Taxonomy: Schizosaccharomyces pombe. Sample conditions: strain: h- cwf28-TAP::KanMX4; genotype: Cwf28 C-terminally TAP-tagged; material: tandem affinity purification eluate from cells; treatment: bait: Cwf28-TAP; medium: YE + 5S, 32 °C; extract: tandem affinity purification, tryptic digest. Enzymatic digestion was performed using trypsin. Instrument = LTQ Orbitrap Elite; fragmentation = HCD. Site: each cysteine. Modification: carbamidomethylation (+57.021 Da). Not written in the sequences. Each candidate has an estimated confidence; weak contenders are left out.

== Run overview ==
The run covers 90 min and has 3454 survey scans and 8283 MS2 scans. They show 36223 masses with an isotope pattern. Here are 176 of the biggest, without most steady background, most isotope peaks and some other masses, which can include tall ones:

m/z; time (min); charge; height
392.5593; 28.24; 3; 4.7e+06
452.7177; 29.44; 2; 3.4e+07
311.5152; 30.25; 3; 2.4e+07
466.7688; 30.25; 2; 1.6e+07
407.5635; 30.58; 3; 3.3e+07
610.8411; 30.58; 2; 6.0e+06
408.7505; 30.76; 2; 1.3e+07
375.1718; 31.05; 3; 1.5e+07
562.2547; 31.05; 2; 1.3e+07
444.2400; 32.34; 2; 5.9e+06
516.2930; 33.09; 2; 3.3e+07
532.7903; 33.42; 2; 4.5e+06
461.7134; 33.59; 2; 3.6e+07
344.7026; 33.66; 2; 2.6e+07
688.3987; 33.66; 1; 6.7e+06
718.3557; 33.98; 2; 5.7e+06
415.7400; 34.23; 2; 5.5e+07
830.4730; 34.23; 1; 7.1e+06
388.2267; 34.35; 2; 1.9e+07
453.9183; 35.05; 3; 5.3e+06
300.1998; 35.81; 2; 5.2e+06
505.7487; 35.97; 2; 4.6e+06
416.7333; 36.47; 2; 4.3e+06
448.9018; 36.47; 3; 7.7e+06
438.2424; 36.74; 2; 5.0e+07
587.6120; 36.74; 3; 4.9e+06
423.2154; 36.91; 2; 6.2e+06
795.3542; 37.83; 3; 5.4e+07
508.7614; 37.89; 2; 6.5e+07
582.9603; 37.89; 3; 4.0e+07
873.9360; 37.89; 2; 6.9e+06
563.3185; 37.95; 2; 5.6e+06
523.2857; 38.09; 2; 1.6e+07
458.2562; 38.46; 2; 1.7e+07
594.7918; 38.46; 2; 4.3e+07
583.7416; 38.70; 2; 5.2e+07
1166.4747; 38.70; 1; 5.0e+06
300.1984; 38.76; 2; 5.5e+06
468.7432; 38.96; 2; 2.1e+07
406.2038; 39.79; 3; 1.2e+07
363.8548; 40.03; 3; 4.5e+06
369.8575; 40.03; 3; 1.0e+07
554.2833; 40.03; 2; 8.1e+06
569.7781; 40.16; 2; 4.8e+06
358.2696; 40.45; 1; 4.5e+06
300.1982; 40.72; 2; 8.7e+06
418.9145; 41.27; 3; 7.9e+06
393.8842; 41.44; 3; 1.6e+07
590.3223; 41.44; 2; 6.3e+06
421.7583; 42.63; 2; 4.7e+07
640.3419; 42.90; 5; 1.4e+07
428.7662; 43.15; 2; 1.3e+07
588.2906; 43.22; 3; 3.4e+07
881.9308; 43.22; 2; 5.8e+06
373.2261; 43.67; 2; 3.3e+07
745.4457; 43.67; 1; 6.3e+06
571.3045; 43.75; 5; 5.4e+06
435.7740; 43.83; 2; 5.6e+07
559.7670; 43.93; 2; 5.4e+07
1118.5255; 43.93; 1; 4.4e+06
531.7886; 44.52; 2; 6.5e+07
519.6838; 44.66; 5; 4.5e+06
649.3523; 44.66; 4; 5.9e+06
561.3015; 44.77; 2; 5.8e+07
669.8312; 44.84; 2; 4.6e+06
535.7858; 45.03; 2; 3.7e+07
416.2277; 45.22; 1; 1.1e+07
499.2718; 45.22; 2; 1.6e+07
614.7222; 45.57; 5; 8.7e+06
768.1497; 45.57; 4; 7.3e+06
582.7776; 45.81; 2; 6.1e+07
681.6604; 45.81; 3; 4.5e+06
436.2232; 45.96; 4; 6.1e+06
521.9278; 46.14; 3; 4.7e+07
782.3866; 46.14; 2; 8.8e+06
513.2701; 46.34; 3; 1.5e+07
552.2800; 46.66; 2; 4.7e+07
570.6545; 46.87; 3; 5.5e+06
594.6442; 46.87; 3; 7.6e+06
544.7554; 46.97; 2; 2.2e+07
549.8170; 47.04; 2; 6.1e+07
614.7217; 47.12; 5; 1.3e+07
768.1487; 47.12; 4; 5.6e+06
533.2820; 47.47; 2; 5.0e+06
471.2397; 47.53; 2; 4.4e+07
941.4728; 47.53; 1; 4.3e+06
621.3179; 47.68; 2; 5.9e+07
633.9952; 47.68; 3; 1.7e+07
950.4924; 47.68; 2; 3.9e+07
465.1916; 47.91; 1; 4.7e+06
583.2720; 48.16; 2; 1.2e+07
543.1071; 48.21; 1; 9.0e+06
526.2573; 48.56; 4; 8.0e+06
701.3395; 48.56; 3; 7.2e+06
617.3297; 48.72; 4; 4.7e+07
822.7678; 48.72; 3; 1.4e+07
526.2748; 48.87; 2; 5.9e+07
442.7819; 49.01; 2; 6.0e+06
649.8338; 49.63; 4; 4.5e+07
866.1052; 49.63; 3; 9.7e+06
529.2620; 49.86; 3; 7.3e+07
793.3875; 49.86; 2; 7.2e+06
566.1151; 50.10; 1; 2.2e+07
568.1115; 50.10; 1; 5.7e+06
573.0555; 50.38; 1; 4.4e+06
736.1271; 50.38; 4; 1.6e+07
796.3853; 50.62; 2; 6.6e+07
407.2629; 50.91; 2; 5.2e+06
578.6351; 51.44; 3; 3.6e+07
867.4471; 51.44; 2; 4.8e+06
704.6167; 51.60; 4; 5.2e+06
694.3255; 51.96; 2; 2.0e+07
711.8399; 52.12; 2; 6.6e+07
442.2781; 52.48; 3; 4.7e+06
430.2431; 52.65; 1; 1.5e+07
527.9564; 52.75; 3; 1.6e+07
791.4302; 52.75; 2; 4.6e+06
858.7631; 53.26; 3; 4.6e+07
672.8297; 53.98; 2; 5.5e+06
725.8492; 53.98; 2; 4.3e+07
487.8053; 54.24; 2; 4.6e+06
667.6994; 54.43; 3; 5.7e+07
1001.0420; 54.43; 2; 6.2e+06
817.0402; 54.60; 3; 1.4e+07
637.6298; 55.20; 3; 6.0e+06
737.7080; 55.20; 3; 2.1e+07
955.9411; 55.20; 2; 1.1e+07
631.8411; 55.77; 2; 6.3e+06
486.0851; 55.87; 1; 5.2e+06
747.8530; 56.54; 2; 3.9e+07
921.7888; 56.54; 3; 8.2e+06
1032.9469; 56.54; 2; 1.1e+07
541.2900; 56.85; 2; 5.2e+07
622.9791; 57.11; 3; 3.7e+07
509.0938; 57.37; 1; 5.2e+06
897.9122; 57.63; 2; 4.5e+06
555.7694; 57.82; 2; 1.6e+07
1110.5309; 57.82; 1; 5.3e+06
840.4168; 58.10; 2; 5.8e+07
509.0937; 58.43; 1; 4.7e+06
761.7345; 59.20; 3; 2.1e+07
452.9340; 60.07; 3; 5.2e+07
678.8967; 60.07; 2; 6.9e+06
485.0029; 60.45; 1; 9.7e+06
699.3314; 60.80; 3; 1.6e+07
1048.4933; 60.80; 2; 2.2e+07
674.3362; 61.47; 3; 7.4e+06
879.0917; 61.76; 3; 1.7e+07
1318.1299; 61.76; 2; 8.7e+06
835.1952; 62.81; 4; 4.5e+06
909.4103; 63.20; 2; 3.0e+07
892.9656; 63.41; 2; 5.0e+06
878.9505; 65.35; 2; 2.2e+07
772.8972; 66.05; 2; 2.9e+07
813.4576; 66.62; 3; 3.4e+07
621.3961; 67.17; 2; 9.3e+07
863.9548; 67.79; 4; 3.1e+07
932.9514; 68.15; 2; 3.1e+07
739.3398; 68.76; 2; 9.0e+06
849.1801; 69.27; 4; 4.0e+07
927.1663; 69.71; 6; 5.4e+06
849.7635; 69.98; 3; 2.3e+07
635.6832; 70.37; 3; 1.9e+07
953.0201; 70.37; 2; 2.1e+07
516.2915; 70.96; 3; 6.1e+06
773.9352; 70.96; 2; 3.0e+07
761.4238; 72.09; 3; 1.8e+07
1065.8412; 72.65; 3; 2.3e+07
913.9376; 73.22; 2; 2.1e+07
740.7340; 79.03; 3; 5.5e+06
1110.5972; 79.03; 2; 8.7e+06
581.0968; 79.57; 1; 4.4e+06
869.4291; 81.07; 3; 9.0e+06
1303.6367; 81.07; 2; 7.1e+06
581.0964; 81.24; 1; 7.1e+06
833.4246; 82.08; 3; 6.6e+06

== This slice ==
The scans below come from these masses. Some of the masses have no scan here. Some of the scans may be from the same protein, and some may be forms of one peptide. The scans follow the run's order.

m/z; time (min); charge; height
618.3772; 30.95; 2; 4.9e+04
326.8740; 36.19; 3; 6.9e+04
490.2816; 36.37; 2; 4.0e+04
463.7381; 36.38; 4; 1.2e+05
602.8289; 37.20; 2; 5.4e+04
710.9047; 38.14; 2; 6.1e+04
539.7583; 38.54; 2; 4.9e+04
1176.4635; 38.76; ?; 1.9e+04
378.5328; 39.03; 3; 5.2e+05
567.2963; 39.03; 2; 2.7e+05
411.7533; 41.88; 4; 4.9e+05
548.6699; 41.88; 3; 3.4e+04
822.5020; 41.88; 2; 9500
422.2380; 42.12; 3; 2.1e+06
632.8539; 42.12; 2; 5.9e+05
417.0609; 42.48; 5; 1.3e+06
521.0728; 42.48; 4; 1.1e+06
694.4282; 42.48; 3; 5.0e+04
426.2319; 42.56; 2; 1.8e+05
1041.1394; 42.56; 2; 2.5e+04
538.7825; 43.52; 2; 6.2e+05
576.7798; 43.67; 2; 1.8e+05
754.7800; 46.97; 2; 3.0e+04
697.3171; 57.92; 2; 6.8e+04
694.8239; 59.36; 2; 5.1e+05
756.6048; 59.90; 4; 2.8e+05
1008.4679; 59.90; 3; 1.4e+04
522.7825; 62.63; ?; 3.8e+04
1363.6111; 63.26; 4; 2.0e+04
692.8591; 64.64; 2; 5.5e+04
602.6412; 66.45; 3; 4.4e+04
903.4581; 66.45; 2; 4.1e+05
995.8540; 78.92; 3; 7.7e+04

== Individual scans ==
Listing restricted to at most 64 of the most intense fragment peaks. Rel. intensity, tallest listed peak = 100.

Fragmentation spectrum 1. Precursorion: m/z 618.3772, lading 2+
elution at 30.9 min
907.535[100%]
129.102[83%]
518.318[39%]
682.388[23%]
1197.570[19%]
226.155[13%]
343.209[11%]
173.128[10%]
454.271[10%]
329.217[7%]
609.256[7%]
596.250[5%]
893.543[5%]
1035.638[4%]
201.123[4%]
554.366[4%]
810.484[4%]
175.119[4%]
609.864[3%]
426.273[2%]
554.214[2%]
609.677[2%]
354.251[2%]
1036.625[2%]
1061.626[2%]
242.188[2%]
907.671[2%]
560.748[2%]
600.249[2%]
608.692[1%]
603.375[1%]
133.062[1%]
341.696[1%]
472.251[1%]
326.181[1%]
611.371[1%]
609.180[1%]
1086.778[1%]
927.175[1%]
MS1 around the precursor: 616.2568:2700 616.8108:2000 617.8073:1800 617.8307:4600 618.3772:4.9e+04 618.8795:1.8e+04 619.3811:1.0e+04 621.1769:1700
Putative peptide: SIKPKPLEPAR (99%)
From: Pre-mRNA-splicing factor cwf10 (cwf10, O94316)
Explained peaks: 173.128 is a2; 175.119 is y1; 201.123 is b2; 226.155 is int KP; 242.188 is int IK; 326.181 is y3-NH3; 329.217 is b3; 341.696 is y6^2; 343.209 is y3; 354.251 is int KPK; 426.273 is b4; 454.271 is y8^2; 472.251 is y4; 518.318 is y9^2; 554.366 is b5; 609.864 is precursor-NH3^2; 682.388 is y6; 810.484 is y7; 893.543 is b8; 907.535 is y8; 1035.638 is y9; 1061.626 is b10

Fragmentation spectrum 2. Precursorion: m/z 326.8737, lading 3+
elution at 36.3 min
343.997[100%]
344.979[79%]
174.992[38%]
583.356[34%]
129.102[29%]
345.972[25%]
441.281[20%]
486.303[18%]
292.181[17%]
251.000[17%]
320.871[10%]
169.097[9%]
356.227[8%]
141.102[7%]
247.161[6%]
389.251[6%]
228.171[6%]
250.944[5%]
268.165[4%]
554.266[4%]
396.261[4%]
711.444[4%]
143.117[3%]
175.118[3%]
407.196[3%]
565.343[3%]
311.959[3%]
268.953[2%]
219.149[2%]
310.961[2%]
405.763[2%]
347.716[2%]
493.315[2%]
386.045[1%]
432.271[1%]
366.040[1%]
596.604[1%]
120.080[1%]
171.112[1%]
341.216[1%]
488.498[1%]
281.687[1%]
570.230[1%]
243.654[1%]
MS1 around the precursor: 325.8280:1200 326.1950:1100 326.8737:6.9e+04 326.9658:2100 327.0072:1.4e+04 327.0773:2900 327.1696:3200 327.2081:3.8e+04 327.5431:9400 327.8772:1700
Putative peptide: PAVKPPTIR (99%)
From: Large ribosomal subunit protein eL13 (rpl13, O74175)
Explained peaks: 141.102 is a2; 169.097 is b2; 175.118 is y1; 243.654 is y4^2; 247.161 is b5^2; 268.165 is b3; 292.181 is y5^2; 320.871 is precursor-H2O^3; 347.716 is y6-NH3^2; 356.227 is y6^2; 389.251 is y3; 396.261 is b4; 405.763 is y7^2; 432.271 is y8-H2O^2; 441.281 is y8^2; 486.303 is y4; 493.315 is b5; 565.343 is y5-H2O; 583.356 is y5; 711.444 is y6

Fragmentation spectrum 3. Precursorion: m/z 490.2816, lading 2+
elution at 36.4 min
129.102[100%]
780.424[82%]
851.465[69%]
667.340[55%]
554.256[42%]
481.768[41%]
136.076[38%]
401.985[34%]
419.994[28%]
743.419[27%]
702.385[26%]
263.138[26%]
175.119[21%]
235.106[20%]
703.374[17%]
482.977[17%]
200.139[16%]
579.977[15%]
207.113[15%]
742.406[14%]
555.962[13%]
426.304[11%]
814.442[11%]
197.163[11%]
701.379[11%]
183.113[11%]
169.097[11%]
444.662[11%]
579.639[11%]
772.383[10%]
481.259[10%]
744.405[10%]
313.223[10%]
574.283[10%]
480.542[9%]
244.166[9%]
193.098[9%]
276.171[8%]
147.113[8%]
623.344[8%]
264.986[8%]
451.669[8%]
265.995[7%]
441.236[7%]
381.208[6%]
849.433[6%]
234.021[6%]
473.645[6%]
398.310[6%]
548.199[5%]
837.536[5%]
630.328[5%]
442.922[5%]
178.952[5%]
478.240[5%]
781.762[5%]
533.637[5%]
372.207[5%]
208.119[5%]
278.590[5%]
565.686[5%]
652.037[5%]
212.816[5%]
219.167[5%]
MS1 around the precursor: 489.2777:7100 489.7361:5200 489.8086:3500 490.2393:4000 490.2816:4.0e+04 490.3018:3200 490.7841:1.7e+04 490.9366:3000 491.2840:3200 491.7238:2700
Putative peptide: KALITYDR (99%)
From: Small ribosomal subunit protein uS9A (rps1601, P0CT64)
Explained peaks: 136.076 is immonium Y; 175.119 is y1; 183.113 is b2-NH3; 200.139 is b2; 313.223 is b3; 398.310 is a4; 426.304 is b4; 481.768 is precursor-NH3^2; 554.256 is y4; 667.340 is y5; 780.424 is y6; 851.465 is y7

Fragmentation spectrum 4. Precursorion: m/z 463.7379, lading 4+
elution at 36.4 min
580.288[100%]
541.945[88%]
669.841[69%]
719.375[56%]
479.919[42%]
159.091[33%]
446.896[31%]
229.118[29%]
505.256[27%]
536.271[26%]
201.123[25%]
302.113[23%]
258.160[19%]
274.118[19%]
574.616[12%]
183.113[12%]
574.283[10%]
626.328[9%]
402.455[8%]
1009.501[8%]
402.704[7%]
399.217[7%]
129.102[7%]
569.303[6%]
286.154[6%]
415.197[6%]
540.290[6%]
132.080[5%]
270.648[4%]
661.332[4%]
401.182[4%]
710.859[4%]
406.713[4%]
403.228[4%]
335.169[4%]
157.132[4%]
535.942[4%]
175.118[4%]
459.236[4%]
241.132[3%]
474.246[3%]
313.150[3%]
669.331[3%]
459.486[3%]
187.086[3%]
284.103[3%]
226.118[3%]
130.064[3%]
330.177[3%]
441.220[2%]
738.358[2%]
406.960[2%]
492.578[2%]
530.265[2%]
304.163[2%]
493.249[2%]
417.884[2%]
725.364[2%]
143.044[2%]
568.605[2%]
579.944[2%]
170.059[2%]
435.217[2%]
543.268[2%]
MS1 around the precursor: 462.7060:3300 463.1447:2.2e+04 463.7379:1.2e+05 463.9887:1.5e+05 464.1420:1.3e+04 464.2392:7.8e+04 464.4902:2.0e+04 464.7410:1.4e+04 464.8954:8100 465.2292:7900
Putative peptide: LDWVSNKPDKEHVER (99%)
From: Pre-mRNA-splicing factor syf2 (syf2, O59733)
Explained peaks: 159.091 is immonium W; 175.118 is y1; 201.123 is a2; 229.118 is b2; 270.648 is y4^2; 274.118 is int DW-CO; 286.154 is y2-H2O; 302.113 is int DW; 304.163 is y2; 330.177 is int SNK; 335.169 is y5^2; 399.217 is y6^2; 401.182 is int DWV; 403.228 is y3; 406.713 is y13^4; 406.960 is y13^4 iso1; 415.197 is b3; 417.884 is y10^3; 446.896 is y11^3; 459.236 is precursor-H2O^4; 459.486 is precursor-NH3^4; 479.919 is y12^3; 505.256 is y8^2; 540.290 is y4; 541.945 is y13^3; 569.303 is y9^2; 580.288 is y14^3; 626.328 is y10^2; 661.332 is y11-NH3^2; 669.331 is y5; 669.841 is y11^2; 710.859 is y12-NH3^2; 719.375 is y12^2; 725.364 is b12^2; 1009.501 is y8

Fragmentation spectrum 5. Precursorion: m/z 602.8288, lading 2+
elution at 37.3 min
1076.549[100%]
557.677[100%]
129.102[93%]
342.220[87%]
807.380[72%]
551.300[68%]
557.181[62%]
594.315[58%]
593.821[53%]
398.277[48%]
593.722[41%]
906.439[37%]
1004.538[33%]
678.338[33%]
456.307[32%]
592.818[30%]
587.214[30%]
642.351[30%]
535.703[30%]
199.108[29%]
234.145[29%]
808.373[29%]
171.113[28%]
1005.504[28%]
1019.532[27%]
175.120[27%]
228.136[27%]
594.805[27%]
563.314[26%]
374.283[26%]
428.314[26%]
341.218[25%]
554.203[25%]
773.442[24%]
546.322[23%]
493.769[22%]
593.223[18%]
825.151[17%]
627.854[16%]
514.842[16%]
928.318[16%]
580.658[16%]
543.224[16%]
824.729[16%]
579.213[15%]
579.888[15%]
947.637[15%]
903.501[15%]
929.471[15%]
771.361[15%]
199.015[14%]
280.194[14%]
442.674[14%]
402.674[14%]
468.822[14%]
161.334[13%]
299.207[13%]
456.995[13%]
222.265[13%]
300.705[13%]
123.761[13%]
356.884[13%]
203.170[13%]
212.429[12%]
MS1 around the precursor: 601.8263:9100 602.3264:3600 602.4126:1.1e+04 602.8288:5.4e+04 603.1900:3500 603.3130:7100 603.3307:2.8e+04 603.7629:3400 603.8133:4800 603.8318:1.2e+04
Putative peptide: KGLVEDVSTTR (99%)
From: Pre-mRNA-splicing factor cwf10 (cwf10, O94316)
Explained peaks: 175.120 is y1; 299.207 is b3; 398.277 is b4; 563.314 is y5; 593.821 is precursor-H2O^2; 594.315 is precursor-NH3^2; 642.351 is b6; 678.338 is y6; 807.380 is y7; 906.439 is y8; 1019.532 is y9; 1076.549 is y10

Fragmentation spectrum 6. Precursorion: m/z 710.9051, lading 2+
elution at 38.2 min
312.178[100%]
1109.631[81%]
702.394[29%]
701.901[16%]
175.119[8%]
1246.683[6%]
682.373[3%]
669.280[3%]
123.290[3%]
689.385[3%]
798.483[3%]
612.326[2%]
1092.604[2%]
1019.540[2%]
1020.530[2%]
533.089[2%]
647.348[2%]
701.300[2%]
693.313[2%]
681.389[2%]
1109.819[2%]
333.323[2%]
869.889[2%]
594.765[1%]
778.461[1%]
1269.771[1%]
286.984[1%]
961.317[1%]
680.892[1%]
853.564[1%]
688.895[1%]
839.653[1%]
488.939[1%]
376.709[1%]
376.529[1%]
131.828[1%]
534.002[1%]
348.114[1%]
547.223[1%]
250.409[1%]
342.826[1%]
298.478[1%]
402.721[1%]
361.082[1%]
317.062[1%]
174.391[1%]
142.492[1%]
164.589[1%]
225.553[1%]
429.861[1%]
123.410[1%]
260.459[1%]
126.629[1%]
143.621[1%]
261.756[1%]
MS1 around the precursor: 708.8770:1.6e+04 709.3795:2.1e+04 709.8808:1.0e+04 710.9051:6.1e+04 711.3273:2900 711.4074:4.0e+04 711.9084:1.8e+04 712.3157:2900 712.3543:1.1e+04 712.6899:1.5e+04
Putative peptide: RVASTIGIPVDHR (75%); other (25%)
From: Large ribosomal subunit protein eL13 (rpl13, O74175), if the peptide is right
Explained peaks: 175.119 is y1; 312.178 is y2; 701.901 is precursor-H2O^2; 702.394 is precursor-NH3^2; 798.483 is b8; 1092.604 is b11-NH3; 1109.631 is b11; 1246.683 is b12

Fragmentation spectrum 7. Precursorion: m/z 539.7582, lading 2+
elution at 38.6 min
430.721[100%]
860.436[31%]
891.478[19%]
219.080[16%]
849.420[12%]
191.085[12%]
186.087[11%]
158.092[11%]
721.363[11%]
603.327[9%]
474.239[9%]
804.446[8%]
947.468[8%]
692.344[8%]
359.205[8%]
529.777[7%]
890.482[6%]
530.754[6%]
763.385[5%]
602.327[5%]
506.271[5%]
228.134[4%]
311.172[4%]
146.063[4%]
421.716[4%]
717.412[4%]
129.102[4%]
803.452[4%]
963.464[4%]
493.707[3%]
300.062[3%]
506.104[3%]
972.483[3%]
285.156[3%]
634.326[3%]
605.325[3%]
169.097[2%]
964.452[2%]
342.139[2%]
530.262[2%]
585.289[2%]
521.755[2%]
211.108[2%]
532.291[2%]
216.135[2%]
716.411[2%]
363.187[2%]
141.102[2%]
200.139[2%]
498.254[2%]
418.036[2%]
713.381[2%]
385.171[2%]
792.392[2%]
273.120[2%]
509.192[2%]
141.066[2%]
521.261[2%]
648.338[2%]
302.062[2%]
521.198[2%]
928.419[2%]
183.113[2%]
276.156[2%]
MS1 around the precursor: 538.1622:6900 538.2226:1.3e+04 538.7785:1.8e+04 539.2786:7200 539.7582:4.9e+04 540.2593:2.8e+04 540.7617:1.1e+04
Putative peptide: MSPASEISKE (99%)
From: Small ribosomal subunit protein uS17m (mrps17, Q9UUB0)
Explained peaks: 141.102 is int PA-CO; 169.097 is int PA; 191.085 is a2; 216.135 is int SK; 219.080 is b2; 276.156 is y2; 363.187 is y3; 385.171 is int PASE; 421.716 is y8-H2O^2; 430.721 is y8^2; 474.239 is y9^2; 498.254 is int PASEI; 530.754 is precursor-H2O^2; 585.289 is int PASEIS; 692.344 is y6; 763.385 is y7; 860.436 is y8; 947.468 is y9

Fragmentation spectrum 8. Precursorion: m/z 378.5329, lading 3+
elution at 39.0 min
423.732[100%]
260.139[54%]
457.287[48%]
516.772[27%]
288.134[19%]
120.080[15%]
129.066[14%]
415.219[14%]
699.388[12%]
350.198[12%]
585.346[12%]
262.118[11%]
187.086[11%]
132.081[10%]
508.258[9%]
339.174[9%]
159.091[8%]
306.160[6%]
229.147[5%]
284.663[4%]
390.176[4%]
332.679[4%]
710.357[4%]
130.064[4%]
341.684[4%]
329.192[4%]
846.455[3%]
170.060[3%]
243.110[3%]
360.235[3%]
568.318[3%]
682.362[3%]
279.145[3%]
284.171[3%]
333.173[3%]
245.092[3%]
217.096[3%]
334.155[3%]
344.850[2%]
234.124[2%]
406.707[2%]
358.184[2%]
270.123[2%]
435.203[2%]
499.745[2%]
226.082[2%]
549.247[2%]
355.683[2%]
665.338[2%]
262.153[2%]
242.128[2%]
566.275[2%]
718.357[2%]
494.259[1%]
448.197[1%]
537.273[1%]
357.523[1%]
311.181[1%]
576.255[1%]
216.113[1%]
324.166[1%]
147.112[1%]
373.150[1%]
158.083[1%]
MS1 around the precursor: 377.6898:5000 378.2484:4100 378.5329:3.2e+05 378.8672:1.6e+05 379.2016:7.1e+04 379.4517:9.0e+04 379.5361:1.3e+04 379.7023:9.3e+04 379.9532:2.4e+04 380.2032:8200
Putative peptide: TWFNQPGRK (99%)
From: Large ribosomal subunit protein eL13 (rpl13, O74175)
Explained peaks: 120.080 is immonium F; 147.112 is y1; 159.091 is immonium W; 229.147 is y4^2; 234.124 is int FN-CO; 243.110 is int NQ; 260.139 is a2; 262.118 is int FN; 270.123 is b2-H2O; 284.663 is y5-NH3^2; 288.134 is b2; 306.160 is int WF-CO; 311.181 is int PGR; 334.155 is int WF; 341.684 is y6-NH3^2; 344.850 is y8^3; 350.198 is y6^2; 360.235 is y3; 390.176 is int FNQ; 415.219 is y7-NH3^2; 423.732 is y7^2; 435.203 is b3; 448.197 is int WFN; 457.287 is y4; 508.258 is y8-NH3^2; 516.772 is y8^2; 549.247 is b4; 568.318 is y5-NH3; 576.255 is int WFNQ; 585.346 is y5; 682.362 is y6-NH3; 699.388 is y6; 846.455 is y7

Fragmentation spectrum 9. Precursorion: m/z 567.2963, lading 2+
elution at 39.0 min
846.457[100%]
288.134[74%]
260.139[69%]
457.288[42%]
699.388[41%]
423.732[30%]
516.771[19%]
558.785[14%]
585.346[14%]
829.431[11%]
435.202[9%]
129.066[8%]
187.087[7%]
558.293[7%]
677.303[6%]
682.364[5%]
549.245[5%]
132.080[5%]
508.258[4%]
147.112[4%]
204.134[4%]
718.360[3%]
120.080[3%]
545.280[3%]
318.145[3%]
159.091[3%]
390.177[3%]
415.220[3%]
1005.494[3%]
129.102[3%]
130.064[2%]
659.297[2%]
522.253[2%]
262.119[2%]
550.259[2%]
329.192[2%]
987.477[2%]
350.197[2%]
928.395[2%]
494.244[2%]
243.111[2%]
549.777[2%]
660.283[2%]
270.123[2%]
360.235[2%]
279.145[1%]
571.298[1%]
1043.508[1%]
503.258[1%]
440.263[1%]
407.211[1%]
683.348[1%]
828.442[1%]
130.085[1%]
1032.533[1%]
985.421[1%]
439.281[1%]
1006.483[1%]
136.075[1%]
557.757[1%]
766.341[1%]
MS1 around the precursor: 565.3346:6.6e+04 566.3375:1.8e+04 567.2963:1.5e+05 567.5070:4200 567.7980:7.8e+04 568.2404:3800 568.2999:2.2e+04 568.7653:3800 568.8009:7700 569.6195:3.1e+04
The same neutral mass as scan 8, at another charge and at about the same time. Recurring here: that scan's y3, y4, y5, y6, y6^2, y7, y7^2 and y8^2.
Putative peptide: TWFNQPGRK (99%)
From: Large ribosomal subunit protein eL13 (rpl13, O74175)
Explained peaks: 120.080 is immonium F; 129.102 is y1-H2O; 130.085 is y1-NH3; 147.112 is y1; 159.091 is immonium W; 260.139 is a2; 262.119 is int FN; 270.123 is b2-H2O; 288.134 is b2; 350.197 is y6^2; 360.235 is y3; 390.177 is int FNQ; 407.211 is a3; 415.220 is y7-NH3^2; 423.732 is y7^2; 435.202 is b3; 440.263 is y4-NH3; 457.288 is y4; 494.244 is b8^2; 508.258 is y8-NH3^2; 516.771 is y8^2; 549.245 is b4; 558.293 is precursor-H2O^2; 558.785 is precursor-NH3^2; 585.346 is y5; 659.297 is b5-H2O; 660.283 is b5-NH3; 677.303 is b5; 682.364 is y6-NH3; 699.388 is y6; 829.431 is y7-NH3; 846.457 is y7; 987.477 is b8; 1032.533 is y8

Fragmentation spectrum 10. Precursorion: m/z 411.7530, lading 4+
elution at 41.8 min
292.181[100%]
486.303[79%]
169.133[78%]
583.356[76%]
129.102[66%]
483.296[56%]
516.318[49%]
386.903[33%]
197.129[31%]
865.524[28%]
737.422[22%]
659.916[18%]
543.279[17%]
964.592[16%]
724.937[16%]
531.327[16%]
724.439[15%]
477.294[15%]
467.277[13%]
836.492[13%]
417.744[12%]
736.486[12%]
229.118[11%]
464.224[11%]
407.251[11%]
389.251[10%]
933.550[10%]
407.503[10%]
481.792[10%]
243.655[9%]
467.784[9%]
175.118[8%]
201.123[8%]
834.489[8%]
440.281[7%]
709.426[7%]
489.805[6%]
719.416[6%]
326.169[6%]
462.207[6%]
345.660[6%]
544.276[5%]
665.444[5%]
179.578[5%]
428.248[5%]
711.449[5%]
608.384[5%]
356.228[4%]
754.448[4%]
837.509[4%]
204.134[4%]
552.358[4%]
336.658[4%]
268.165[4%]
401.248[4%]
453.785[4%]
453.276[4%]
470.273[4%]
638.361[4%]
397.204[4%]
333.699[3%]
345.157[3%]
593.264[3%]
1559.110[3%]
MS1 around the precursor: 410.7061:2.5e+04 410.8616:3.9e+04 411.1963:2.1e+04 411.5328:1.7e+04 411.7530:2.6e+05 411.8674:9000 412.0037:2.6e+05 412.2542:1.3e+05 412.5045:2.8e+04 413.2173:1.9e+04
Against scan 2, the neutral mass is about 665.38 Da heavier. The peaks in common include scan 2's y1, y3, y4, y4^2, y5, y5^2, y6 and y6^2. Shifted by that mass: that scan's b2 to 834.489 (b8 here), b3 to 933.550 (b9 here).
Putative peptide: PVEAIRPAVKPPTIR (99%)
From: Large ribosomal subunit protein eL13 (rpl13, O74175)
Explained peaks: 169.133 is a2; 175.118 is y1; 197.129 is b2; 201.123 is int VE-CO; 229.118 is int VE; 243.655 is y4^2; 268.165 is int PAV; 292.181 is y5^2; 326.169 is b3; 333.699 is b6^2; 356.228 is y6^2; 386.903 is b11^3; 389.251 is y3; 397.204 is b4; 407.251 is precursor-H2O^4; 407.503 is precursor-H2O^4 iso1; 417.744 is b8^2; 440.281 is y12^3; 467.277 is b9^2; 470.273 is int EAIR; 483.296 is y13^3; 486.303 is y4; 489.805 is y9^2; 516.318 is y14^3; 531.327 is b10^2; 583.356 is y5; 659.916 is y12^2; 711.449 is y6; 724.439 is y13^2; 724.937 is y13^2 iso1; 834.489 is b8; 933.550 is b9

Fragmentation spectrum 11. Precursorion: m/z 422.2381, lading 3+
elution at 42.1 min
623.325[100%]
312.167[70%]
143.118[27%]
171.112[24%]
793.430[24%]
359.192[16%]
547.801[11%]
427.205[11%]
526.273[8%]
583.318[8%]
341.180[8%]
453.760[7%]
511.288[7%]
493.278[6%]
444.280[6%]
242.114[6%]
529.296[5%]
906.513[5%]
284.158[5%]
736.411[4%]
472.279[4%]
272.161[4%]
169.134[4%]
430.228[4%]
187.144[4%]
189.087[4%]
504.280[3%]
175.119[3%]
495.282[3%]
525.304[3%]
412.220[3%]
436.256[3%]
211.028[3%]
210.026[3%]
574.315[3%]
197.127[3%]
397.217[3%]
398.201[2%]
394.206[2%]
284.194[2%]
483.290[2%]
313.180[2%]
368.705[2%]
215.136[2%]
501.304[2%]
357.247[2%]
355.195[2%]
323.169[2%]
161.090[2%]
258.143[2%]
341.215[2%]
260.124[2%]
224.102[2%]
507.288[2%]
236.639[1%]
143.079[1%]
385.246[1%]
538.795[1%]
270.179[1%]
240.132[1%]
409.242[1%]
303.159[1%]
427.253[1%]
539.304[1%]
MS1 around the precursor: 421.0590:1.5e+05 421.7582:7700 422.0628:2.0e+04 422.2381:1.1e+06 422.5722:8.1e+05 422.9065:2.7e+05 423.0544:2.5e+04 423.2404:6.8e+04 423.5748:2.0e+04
Putative peptide: VASTIGIPVDHR (99%)
From: Large ribosomal subunit protein eL13 (rpl13, O74175)
Explained peaks: 143.118 is a2; 161.090 is int ST-CO; 169.134 is int PV-CO; 171.112 is b2; 175.119 is y1; 187.144 is int TI-CO; 189.087 is int ST; 197.127 is int PV; 215.136 is int TI; 240.132 is b3-H2O; 242.114 is int AST-H2O; 258.143 is b3; 260.124 is int AST; 272.161 is int TIG; 284.194 is int IGI; 303.159 is y5-H2O^2; 312.167 is y5^2; 341.180 is b4-H2O; 359.192 is b4; 368.705 is y6^2; 385.246 is int TIGI; 397.217 is y7^2; 427.205 is y3; 444.280 is a5; 453.760 is y8^2; 472.279 is b5; 495.282 is y9-H2O^2; 501.304 is a6; 504.280 is y9^2; 511.288 is b6-H2O; 526.273 is y4; 529.296 is b6; 538.795 is y10-H2O^2; 547.801 is y10^2; 574.315 is y11-H2O^2; 583.318 is y11^2; 623.325 is y5; 736.411 is y6; 793.430 is y7; 906.513 is y8

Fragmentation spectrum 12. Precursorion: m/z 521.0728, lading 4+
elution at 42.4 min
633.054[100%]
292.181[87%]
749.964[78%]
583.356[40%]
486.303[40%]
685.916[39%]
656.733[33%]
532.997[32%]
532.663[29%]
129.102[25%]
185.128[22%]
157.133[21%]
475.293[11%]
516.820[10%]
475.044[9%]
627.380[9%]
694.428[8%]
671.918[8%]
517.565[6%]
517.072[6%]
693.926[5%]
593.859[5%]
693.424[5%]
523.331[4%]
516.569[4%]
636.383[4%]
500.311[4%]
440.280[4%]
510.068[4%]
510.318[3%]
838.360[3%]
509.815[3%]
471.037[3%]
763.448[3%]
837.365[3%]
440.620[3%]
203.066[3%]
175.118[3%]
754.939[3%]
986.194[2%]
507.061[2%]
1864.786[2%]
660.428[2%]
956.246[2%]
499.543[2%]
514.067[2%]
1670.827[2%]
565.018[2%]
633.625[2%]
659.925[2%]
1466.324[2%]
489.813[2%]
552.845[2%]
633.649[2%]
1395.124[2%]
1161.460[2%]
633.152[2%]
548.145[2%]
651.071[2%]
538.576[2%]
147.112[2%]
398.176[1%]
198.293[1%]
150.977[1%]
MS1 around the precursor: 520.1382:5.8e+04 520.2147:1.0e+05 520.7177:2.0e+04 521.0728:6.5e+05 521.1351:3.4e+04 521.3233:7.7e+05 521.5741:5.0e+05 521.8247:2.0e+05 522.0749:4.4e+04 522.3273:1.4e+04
Relative to scan 10, the neutral mass is about 437.28 Da heavier. Shared peaks include that scan's y1, y4, y5, y5^2, y9^2, y12^2 and y12^3. Shifted by that mass, divided by the ion's charge: scan 10's b3 to 763.448 (b7 here), b8^2 to 636.383 (b12^2 here), b9^2 to 685.916 (b13^2 here), b10^2 to 749.964 (b14^2 here), b11^3 to 532.663 (b15^3 here).
Putative peptide: IAPRPVEAIRPAVKPPTIR (99%)
From: Large ribosomal subunit protein eL13 (rpl13, O74175)
Explained peaks: 157.133 is a2; 175.118 is y1; 185.128 is b2; 292.181 is y5^2; 440.280 is y12^3; 475.044 is y17^4; 475.293 is y17^4 iso1; 486.303 is y4; 489.813 is y9^2; 500.311 is b14^3; 516.569 is precursor-H2O^4; 516.820 is precursor-NH3^4; 517.072 is precursor-NH3^4 iso1; 532.663 is b15^3; 532.997 is b15^3 iso1; 565.018 is b16^3; 583.356 is y5; 627.380 is b12-H2O^2; 633.054 is y17^3; 636.383 is b12^2; 656.733 is y18^3; 659.925 is y12^2; 660.428 is y12^2 iso1; 685.916 is b13^2; 694.428 is y6-NH3; 749.964 is b14^2; 763.448 is b7

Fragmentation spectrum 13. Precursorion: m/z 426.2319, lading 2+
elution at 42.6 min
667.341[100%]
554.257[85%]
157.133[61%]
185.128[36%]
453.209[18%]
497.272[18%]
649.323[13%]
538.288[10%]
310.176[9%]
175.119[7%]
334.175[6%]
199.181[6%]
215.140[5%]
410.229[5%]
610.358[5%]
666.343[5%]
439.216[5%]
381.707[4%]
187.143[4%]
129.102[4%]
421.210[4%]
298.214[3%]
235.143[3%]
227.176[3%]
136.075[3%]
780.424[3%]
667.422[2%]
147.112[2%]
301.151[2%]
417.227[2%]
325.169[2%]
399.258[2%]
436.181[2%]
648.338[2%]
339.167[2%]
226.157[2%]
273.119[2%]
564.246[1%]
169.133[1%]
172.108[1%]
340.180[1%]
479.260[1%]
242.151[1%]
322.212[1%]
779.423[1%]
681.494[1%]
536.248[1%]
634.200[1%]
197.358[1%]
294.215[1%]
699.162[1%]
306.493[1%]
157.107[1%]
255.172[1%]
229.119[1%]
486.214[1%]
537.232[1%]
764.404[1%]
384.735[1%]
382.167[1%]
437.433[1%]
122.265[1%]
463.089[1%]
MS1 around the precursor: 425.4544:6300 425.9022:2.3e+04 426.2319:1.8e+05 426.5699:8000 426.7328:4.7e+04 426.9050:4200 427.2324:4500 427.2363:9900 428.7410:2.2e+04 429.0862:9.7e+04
Against scan 3, this peptide measures about 128.10 Da lighter. Recurring here: that scan's y1, y4, y5 and y6. Moved by the same mass: that scan's b3 to 185.128 (b2 here), b4 to 298.214 (b3 here).
Putative peptide: ALITYDR (90%)
From: Small ribosomal subunit protein uS9A (rps1601, P0CT64)
Explained peaks: 136.075 is immonium Y; 157.107 is y1-H2O; 157.133 is a2; 175.119 is y1; 185.128 is b2; 187.143 is int IT-CO; 199.181 is int LI-CO; 215.140 is int IT; 227.176 is int LI; 273.119 is y2-NH3; 298.214 is b3; 325.169 is y5-H2O^2; 334.175 is y5^2; 381.707 is y6-H2O^2; 399.258 is b4; 417.227 is precursor-H2O^2; 436.181 is y3-NH3; 453.209 is y3; 536.248 is y4-H2O; 537.232 is y4-NH3; 554.257 is y4; 667.341 is y5; 780.424 is y6
Likely interfering peptide: DGKPVLQVEYK, charge 3, m/z 425.90; its peaks: 147.112 is y1; 301.151 is b3; 310.176 is y2; 439.216 is y3; 497.272 is b5; 538.288 is y4; 610.358 is b6; 666.343 is y5

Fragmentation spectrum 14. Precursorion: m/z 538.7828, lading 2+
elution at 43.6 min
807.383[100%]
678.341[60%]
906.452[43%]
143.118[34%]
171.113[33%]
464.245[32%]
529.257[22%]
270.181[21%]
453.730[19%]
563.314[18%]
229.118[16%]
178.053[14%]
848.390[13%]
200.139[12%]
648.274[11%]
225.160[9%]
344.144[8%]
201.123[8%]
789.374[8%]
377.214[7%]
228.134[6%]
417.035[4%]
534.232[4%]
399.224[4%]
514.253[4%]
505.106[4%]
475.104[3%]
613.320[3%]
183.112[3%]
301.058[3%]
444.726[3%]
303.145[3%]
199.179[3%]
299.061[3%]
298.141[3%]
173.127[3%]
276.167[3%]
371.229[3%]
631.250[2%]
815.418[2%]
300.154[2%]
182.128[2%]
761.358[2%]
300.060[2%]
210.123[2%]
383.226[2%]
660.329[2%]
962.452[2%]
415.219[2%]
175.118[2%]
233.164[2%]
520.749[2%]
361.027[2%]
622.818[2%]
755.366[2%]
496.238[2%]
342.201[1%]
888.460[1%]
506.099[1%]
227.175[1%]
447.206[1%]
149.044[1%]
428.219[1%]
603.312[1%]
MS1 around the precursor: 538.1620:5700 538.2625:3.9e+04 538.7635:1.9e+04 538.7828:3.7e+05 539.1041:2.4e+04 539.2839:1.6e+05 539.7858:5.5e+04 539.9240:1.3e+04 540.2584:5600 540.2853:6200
Relative to scan 5, this peptide measures about 128.09 Da lighter. The peaks in common include that scan's y1, y5, y6, y7 and y8. Shifted by that mass: scan 5's b3 to 171.113 (b2 here), b4 to 270.181 (b3 here), b6 to 514.253 (b5 here).
Putative peptide: GLVEDVSTTR (99%)
From: Pre-mRNA-splicing factor cwf10 (cwf10, O94316)
Explained peaks: 143.118 is a2; 171.113 is b2; 175.118 is y1; 201.123 is int VE-CO; 229.118 is int VE; 270.181 is b3; 276.167 is y2; 342.201 is int LVE; 344.144 is int VED; 371.229 is a4; 377.214 is y3; 399.224 is b4; 444.726 is y8-H2O^2; 453.730 is y8^2; 464.245 is y4; 496.238 is b5-H2O; 514.253 is b5; 563.314 is y5; 613.320 is b6; 660.329 is y6-H2O; 678.341 is y6; 789.374 is y7-H2O; 807.383 is y7; 906.452 is y8

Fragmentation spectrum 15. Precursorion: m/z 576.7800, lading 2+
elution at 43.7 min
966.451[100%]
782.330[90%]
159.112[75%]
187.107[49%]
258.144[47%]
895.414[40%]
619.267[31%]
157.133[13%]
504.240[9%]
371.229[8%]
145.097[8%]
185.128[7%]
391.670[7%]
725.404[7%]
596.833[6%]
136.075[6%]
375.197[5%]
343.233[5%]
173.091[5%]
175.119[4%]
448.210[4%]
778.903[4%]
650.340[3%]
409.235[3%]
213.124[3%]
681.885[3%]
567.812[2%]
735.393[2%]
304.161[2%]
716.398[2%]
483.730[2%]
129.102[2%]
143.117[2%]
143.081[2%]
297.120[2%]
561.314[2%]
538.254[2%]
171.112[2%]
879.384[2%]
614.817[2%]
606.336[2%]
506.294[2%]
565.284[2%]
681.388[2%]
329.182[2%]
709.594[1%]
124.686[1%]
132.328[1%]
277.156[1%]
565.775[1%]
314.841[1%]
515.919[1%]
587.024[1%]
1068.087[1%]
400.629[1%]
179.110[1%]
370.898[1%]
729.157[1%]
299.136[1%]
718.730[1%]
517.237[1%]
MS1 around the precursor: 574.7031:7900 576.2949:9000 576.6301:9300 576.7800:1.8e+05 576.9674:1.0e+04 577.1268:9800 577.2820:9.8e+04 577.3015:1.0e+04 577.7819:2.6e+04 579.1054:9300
Putative peptide: SVALYDEAER (99%)
From: Pre-mRNA-splicing factor syf2 (syf2, O59733)
Explained peaks: 136.075 is immonium Y; 143.117 is int VA-CO; 157.133 is int AL-CO; 159.112 is a2; 171.112 is int VA; 175.119 is y1; 185.128 is int AL; 187.107 is b2; 258.144 is b3; 277.156 is int LY; 304.161 is y2; 343.233 is a4; 371.229 is b4; 375.197 is y3; 391.670 is y6^2; 448.210 is y7^2; 483.730 is y8^2; 504.240 is y4; 619.267 is y5; 782.330 is y6; 895.414 is y7; 966.451 is y8

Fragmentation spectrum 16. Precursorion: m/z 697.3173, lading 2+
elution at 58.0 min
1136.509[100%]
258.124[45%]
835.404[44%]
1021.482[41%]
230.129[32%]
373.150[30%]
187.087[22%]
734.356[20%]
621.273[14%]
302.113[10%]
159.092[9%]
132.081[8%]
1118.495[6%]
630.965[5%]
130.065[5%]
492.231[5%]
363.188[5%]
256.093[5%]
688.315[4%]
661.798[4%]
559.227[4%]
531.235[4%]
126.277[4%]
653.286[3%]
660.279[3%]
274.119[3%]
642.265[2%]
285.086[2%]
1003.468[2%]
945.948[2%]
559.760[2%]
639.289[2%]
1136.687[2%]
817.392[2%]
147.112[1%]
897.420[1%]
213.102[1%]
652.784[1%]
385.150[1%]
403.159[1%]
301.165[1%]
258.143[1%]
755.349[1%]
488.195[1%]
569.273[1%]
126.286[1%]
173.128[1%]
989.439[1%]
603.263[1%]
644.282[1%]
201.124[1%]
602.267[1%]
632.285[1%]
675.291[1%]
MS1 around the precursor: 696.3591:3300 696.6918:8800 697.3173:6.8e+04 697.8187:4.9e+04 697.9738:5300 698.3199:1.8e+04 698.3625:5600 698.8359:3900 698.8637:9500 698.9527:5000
Putative peptide: AWDWTIEESEK (99%)
From: Pre-mRNA-splicing factor syf2 (syf2, O59733)
Explained peaks: 147.112 is y1; 159.092 is immonium W; 230.129 is a2; 258.124 is b2; 258.143 is y2-H2O; 274.119 is int WD-CO; 302.113 is int WD; 363.188 is y3; 373.150 is b3; 385.150 is int DWT-H2O; 403.159 is int DWT; 488.195 is int WDW; 492.231 is y4; 531.235 is a4; 559.227 is b4; 603.263 is y5-H2O; 621.273 is y5; 632.285 is a5; 642.265 is b5-H2O; 653.286 is y10-NH3^2; 660.279 is b5; 661.798 is y10^2; 688.315 is precursor-H2O^2; 734.356 is y6; 755.349 is b6-H2O; 817.392 is y7-H2O; 835.404 is y7; 1003.468 is y8-H2O; 1021.482 is y8; 1136.509 is y9

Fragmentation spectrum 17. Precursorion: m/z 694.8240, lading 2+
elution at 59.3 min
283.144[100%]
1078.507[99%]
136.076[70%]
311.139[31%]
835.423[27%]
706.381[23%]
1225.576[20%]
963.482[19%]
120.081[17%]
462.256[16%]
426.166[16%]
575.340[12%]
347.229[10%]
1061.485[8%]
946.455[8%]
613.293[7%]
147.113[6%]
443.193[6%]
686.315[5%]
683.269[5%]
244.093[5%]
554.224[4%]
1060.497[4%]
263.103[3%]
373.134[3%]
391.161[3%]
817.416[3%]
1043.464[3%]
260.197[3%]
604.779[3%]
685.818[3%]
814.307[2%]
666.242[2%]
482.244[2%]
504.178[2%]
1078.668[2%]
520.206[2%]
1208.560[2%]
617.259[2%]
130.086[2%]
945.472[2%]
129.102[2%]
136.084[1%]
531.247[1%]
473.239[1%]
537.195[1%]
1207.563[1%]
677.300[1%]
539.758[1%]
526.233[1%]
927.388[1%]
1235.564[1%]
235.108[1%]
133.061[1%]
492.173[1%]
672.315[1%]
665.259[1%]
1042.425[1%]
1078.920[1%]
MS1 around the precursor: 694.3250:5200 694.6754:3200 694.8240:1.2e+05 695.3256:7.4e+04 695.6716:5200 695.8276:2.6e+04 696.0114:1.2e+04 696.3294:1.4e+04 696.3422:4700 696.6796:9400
Putative peptide: YFDQEMIDSLK (99%)
From: Pre-mRNA-splicing factor cwf10 (cwf10, O94316)
Explained peaks: 120.081 is immonium F; 129.102 is y1-H2O; 130.086 is y1-NH3; 136.076 is immonium Y; 147.113 is y1; 235.108 is int FD-CO; 244.093 is int DQ; 260.197 is y2; 263.103 is int FD; 283.144 is a2; 311.139 is b2; 347.229 is y3; 373.134 is int DQE; 391.161 is int FDQ; 426.166 is b3; 462.256 is y4; 473.239 is y8-H2O^2; 482.244 is y8^2; 504.178 is int DQEM; 520.206 is int FDQE; 526.233 is a4; 531.247 is y9-NH3^2; 537.195 is b4-NH3; 539.758 is y9^2; 554.224 is b4; 575.340 is y5; 604.779 is y10-NH3^2; 613.293 is y10^2; 665.259 is b5-H2O; 666.242 is b5-NH3; 683.269 is b5; 685.818 is precursor-H2O^2; 686.315 is precursor-NH3^2; 706.381 is y6; 814.307 is b6; 817.416 is y7-H2O; 835.423 is y7; 927.388 is b7; 945.472 is y8-H2O; 946.455 is y8-NH3; 963.482 is y8; 1042.425 is b8; 1060.497 is y9-H2O; 1061.485 is y9-NH3; 1078.507 is y9; 1207.563 is y10-H2O; 1208.560 is y10-NH3; 1225.576 is y10

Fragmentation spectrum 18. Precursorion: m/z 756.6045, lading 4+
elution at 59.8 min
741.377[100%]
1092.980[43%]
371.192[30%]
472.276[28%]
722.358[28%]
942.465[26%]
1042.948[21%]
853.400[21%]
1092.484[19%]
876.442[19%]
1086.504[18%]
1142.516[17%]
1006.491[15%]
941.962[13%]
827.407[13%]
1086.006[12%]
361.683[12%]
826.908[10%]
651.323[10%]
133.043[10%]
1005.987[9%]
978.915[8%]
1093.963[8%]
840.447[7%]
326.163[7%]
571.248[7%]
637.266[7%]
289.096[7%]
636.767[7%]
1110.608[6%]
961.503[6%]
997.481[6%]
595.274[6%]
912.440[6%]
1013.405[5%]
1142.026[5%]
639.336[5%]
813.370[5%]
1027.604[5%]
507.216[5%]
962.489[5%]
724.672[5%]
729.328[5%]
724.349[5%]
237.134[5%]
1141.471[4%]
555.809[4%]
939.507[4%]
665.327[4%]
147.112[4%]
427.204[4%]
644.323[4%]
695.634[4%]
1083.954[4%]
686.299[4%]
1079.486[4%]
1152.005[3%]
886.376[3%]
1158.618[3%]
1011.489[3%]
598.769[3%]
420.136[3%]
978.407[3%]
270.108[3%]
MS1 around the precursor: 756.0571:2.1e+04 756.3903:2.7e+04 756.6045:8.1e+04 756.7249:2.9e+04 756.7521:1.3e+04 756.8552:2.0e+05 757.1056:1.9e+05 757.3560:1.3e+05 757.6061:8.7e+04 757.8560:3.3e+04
Putative peptide: VHTQGQAMCQMVFDHWQVVPGDPLDK (99%)
From: Pre-mRNA-splicing factor cwf10 (cwf10, O94316)
Explained peaks: 133.043 is immonium C(cam); 147.112 is y1; 237.134 is b2; 270.108 is int PGD; 289.096 is int CQ; 326.163 is b6^2; 361.683 is b7^2; 371.192 is y7^2; 420.136 is int MCQ; 427.204 is b8^2; 472.276 is y4; 507.216 is b9^2; 571.248 is b10^2; 595.274 is int PGDPLD; 636.767 is b11^2; 637.266 is b11^2 iso1; 644.323 is y6; 651.323 is b6; 686.299 is b12^2; 695.634 is b17^3; 722.358 is b7; 724.349 is y18^3; 741.377 is y7; 826.908 is y14^2; 827.407 is y14^2 iso1; 840.447 is y8; 853.400 is b8; 876.442 is y15^2; 939.507 is y9; 941.962 is y16^2; 942.465 is y16^2 iso1; 978.915 is b16^2; 997.481 is y17-NH3^2; 1005.987 is y17^2; 1006.491 is y17^2 iso1; 1042.948 is b17^2; 1083.954 is b18-NH3^2; 1086.006 is y18^2; 1086.504 is y18^2 iso1; 1092.484 is b18^2; 1092.980 is b18^2 iso1; 1142.026 is b19^2; 1142.516 is y19-H2O^2

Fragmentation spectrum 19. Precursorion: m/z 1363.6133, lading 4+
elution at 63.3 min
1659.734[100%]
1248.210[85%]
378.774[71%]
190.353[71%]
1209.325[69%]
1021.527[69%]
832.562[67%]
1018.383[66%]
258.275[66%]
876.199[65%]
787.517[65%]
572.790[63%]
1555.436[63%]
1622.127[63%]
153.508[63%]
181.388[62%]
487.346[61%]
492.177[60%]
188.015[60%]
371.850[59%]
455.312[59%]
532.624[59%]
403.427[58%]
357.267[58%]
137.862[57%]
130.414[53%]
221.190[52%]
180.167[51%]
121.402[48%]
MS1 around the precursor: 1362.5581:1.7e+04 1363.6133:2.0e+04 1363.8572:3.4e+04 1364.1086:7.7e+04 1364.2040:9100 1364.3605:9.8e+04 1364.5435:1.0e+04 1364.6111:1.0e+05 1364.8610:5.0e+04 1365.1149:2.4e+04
Putative peptide: unidentified

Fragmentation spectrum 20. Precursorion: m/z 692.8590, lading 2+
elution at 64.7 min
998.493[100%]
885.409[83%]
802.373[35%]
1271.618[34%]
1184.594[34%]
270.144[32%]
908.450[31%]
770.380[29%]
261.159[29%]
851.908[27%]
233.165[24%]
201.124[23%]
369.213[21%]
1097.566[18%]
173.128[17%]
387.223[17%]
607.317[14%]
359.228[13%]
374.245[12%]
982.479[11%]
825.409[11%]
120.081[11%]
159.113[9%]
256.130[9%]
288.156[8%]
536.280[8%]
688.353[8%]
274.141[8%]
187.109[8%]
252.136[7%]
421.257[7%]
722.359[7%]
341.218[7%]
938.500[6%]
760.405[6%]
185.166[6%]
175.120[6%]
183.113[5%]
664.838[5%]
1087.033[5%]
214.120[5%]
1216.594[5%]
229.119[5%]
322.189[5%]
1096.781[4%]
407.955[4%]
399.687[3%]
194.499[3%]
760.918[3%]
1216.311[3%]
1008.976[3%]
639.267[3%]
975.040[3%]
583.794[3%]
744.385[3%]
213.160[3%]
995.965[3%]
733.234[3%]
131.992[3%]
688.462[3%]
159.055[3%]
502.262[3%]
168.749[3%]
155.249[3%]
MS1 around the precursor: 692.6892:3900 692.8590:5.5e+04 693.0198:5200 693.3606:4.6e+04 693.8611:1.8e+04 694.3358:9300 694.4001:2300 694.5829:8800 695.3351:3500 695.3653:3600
Putative peptide: ISSVIDYADVFR (99%)
From: Uncharacterized protein C736.07c (SPCC736.07c, O74953)
Explained peaks: 120.081 is immonium F; 159.113 is int SV-CO; 173.128 is a2; 175.120 is y1; 183.113 is b2-H2O; 185.166 is int VI-CO; 187.109 is int SV; 201.124 is b2; 213.160 is int VI; 229.119 is int ID; 256.130 is int SSV-H2O; 270.144 is b3-H2O; 274.141 is int SSV; 288.156 is b3; 322.189 is y2; 359.228 is a4; 369.213 is b4-H2O; 387.223 is b4; 421.257 is y3; 536.280 is y4; 583.794 is y10-H2O^2; 607.317 is y5; 770.380 is y6; 885.409 is y7; 998.493 is y8; 1097.566 is y9; 1184.594 is y10; 1271.618 is y11

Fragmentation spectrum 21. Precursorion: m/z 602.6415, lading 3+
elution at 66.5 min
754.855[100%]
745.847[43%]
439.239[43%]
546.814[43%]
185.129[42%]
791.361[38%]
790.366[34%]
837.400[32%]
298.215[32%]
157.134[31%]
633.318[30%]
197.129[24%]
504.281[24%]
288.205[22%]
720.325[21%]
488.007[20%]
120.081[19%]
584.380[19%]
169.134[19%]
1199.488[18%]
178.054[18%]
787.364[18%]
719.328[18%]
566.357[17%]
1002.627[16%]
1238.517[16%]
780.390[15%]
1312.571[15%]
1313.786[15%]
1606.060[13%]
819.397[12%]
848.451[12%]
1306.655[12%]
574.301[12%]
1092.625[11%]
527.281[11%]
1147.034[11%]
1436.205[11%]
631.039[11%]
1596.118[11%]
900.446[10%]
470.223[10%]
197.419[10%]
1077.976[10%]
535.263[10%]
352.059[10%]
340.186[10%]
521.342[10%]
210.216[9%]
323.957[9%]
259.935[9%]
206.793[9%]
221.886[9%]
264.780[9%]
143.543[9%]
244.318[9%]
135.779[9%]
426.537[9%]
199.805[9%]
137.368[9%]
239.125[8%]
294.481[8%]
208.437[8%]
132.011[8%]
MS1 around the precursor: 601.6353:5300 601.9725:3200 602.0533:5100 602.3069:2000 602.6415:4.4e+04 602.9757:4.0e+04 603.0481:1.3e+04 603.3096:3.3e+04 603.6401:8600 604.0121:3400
Putative peptide: ALIPVIDSCGFETDLR (99%)
From: Pre-mRNA-splicing factor cwf10 (cwf10, O94316)
Explained peaks: 120.081 is immonium F; 157.134 is a2; 185.129 is b2; 288.205 is y2; 298.215 is b3; 504.281 is y4; 633.318 is y5; 745.847 is y13-H2O^2; 754.855 is y13^2; 780.390 is y6; 819.397 is y7-H2O; 837.400 is y7; 1199.488 is y10; 1312.571 is y11

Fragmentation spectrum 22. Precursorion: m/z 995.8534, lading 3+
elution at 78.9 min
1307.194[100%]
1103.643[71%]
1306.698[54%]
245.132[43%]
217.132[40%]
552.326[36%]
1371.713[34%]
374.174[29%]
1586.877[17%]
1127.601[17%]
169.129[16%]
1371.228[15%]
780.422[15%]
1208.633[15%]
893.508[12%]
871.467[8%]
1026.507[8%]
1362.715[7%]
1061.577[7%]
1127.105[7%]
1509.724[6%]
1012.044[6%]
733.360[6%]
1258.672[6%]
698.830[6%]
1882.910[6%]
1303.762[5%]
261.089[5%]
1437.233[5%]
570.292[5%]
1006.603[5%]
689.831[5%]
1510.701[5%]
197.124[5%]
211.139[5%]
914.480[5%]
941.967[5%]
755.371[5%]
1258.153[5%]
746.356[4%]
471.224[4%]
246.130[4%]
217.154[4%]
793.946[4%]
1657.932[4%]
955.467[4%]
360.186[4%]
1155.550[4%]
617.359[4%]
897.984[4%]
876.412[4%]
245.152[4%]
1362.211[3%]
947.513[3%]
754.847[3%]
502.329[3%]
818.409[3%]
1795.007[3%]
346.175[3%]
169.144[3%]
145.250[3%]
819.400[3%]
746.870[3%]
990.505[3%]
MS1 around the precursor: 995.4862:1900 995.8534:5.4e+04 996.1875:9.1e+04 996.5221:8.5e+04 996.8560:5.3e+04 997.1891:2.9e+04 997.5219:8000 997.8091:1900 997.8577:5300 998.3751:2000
Putative peptide: LMEPVYMVEVHAPADSLPIIYDLLTR (99%)
From: Pre-mRNA-splicing factor cwf10 (cwf10, O94316)
Explained peaks: 245.132 is b2; 261.089 is int ME; 346.175 is a3; 374.174 is b3; 471.224 is b4; 502.329 is y4; 552.326 is y9^2; 570.292 is b5; 617.359 is y5; 733.360 is b6; 780.422 is y6; 793.946 is y14^2; 871.467 is y23^3; 876.412 is b16-H2O^2; 893.508 is y7; 897.984 is y16^2; 914.480 is y24^3; 941.967 is b17^2; 947.513 is y17^2; 1006.603 is y8; 1012.044 is y18^2; 1061.577 is y19^2; 1103.643 is y9; 1127.105 is y20^2; 1127.601 is y20^2 iso1; 1208.633 is y21^2; 1258.153 is y22^2; 1303.762 is y11; 1306.698 is y23^2; 1307.194 is y23^2 iso1; 1362.211 is y24-H2O^2; 1362.715 is y24-NH3^2; 1371.228 is y24^2; 1586.877 is y14; 1657.932 is y15; 1795.007 is y16; 1882.910 is b17

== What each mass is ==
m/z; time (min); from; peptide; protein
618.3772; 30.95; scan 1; SIKPKPLEPAR; cwf10
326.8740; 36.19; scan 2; PAVKPPTIR; rpl13
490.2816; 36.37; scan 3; KALITYDR; rps1601
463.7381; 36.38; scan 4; LDWVSNKPDKEHVER; syf2
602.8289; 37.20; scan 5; KGLVEDVSTTR; cwf10
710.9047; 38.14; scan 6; RVASTIGIPVDHR (uncertain); rpl13, if the peptide is right
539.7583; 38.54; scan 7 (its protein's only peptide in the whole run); MSPASEISKE; mrps17 (rests on one peptide)
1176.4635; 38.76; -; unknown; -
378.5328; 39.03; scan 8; TWFNQPGRK; rpl13
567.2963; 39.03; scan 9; TWFNQPGRK; rpl13
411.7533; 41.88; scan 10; PVEAIRPAVKPPTIR; rpl13
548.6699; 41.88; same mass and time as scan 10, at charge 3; PVEAIRPAVKPPTIR; rpl13
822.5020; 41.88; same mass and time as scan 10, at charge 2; PVEAIRPAVKPPTIR; rpl13
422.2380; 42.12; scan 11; VASTIGIPVDHR; rpl13
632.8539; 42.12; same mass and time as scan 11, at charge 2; VASTIGIPVDHR; rpl13
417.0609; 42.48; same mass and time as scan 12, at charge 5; IAPRPVEAIRPAVKPPTIR; rpl13
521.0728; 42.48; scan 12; IAPRPVEAIRPAVKPPTIR; rpl13
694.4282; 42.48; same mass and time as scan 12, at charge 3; IAPRPVEAIRPAVKPPTIR; rpl13
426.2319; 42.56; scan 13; ALITYDR; rps1601
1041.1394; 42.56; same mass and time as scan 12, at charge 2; IAPRPVEAIRPAVKPPTIR; rpl13
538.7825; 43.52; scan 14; GLVEDVSTTR; cwf10
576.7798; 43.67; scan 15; SVALYDEAER; syf2
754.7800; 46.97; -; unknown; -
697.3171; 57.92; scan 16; AWDWTIEESEK; syf2
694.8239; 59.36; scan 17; YFDQEMIDSLK; cwf10
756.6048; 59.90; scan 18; VHTQGQAMCQMVFDHWQVVPGDPLDK; cwf10
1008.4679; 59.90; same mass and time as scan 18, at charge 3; VHTQGQAMCQMVFDHWQVVPGDPLDK; cwf10
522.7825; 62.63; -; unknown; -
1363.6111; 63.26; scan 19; unknown; -
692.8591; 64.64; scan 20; ISSVIDYADVFR; SPCC736.07c
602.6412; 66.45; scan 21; ALIPVIDSCGFETDLR; cwf10
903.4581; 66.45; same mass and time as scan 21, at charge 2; ALIPVIDSCGFETDLR; cwf10
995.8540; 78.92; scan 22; LMEPVYMVEVHAPADSLPIIYDLLTR; cwf10

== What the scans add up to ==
- Scans 1, 5, 14, 17, 18, 21 and 22: 7 peptides of Pre-mRNA-splicing factor cwf10 (cwf10, O94316). These scans cover residues 841-866, 887-939 and 955-976 of its 984 residues.
- Scans 2, 8, 9, 10, 11 and 12: 5 peptides of Large ribosomal subunit protein eL13 (rpl13, O74175). These scans cover residues 24-32, 46-64 and 89-100 of its 208 residues. Scan 6 may belong here too.
- Scans 3 and 13: 2 peptides of Small ribosomal subunit protein uS9A (rps1601, P0CT64). These scans cover residues 104-111 of its 140 residues.
- Scans 4, 15 and 16: 3 peptides of Pre-mRNA-splicing factor syf2 (syf2, O59733). These scans cover residues 78-88 and 143-167 of its 229 residues.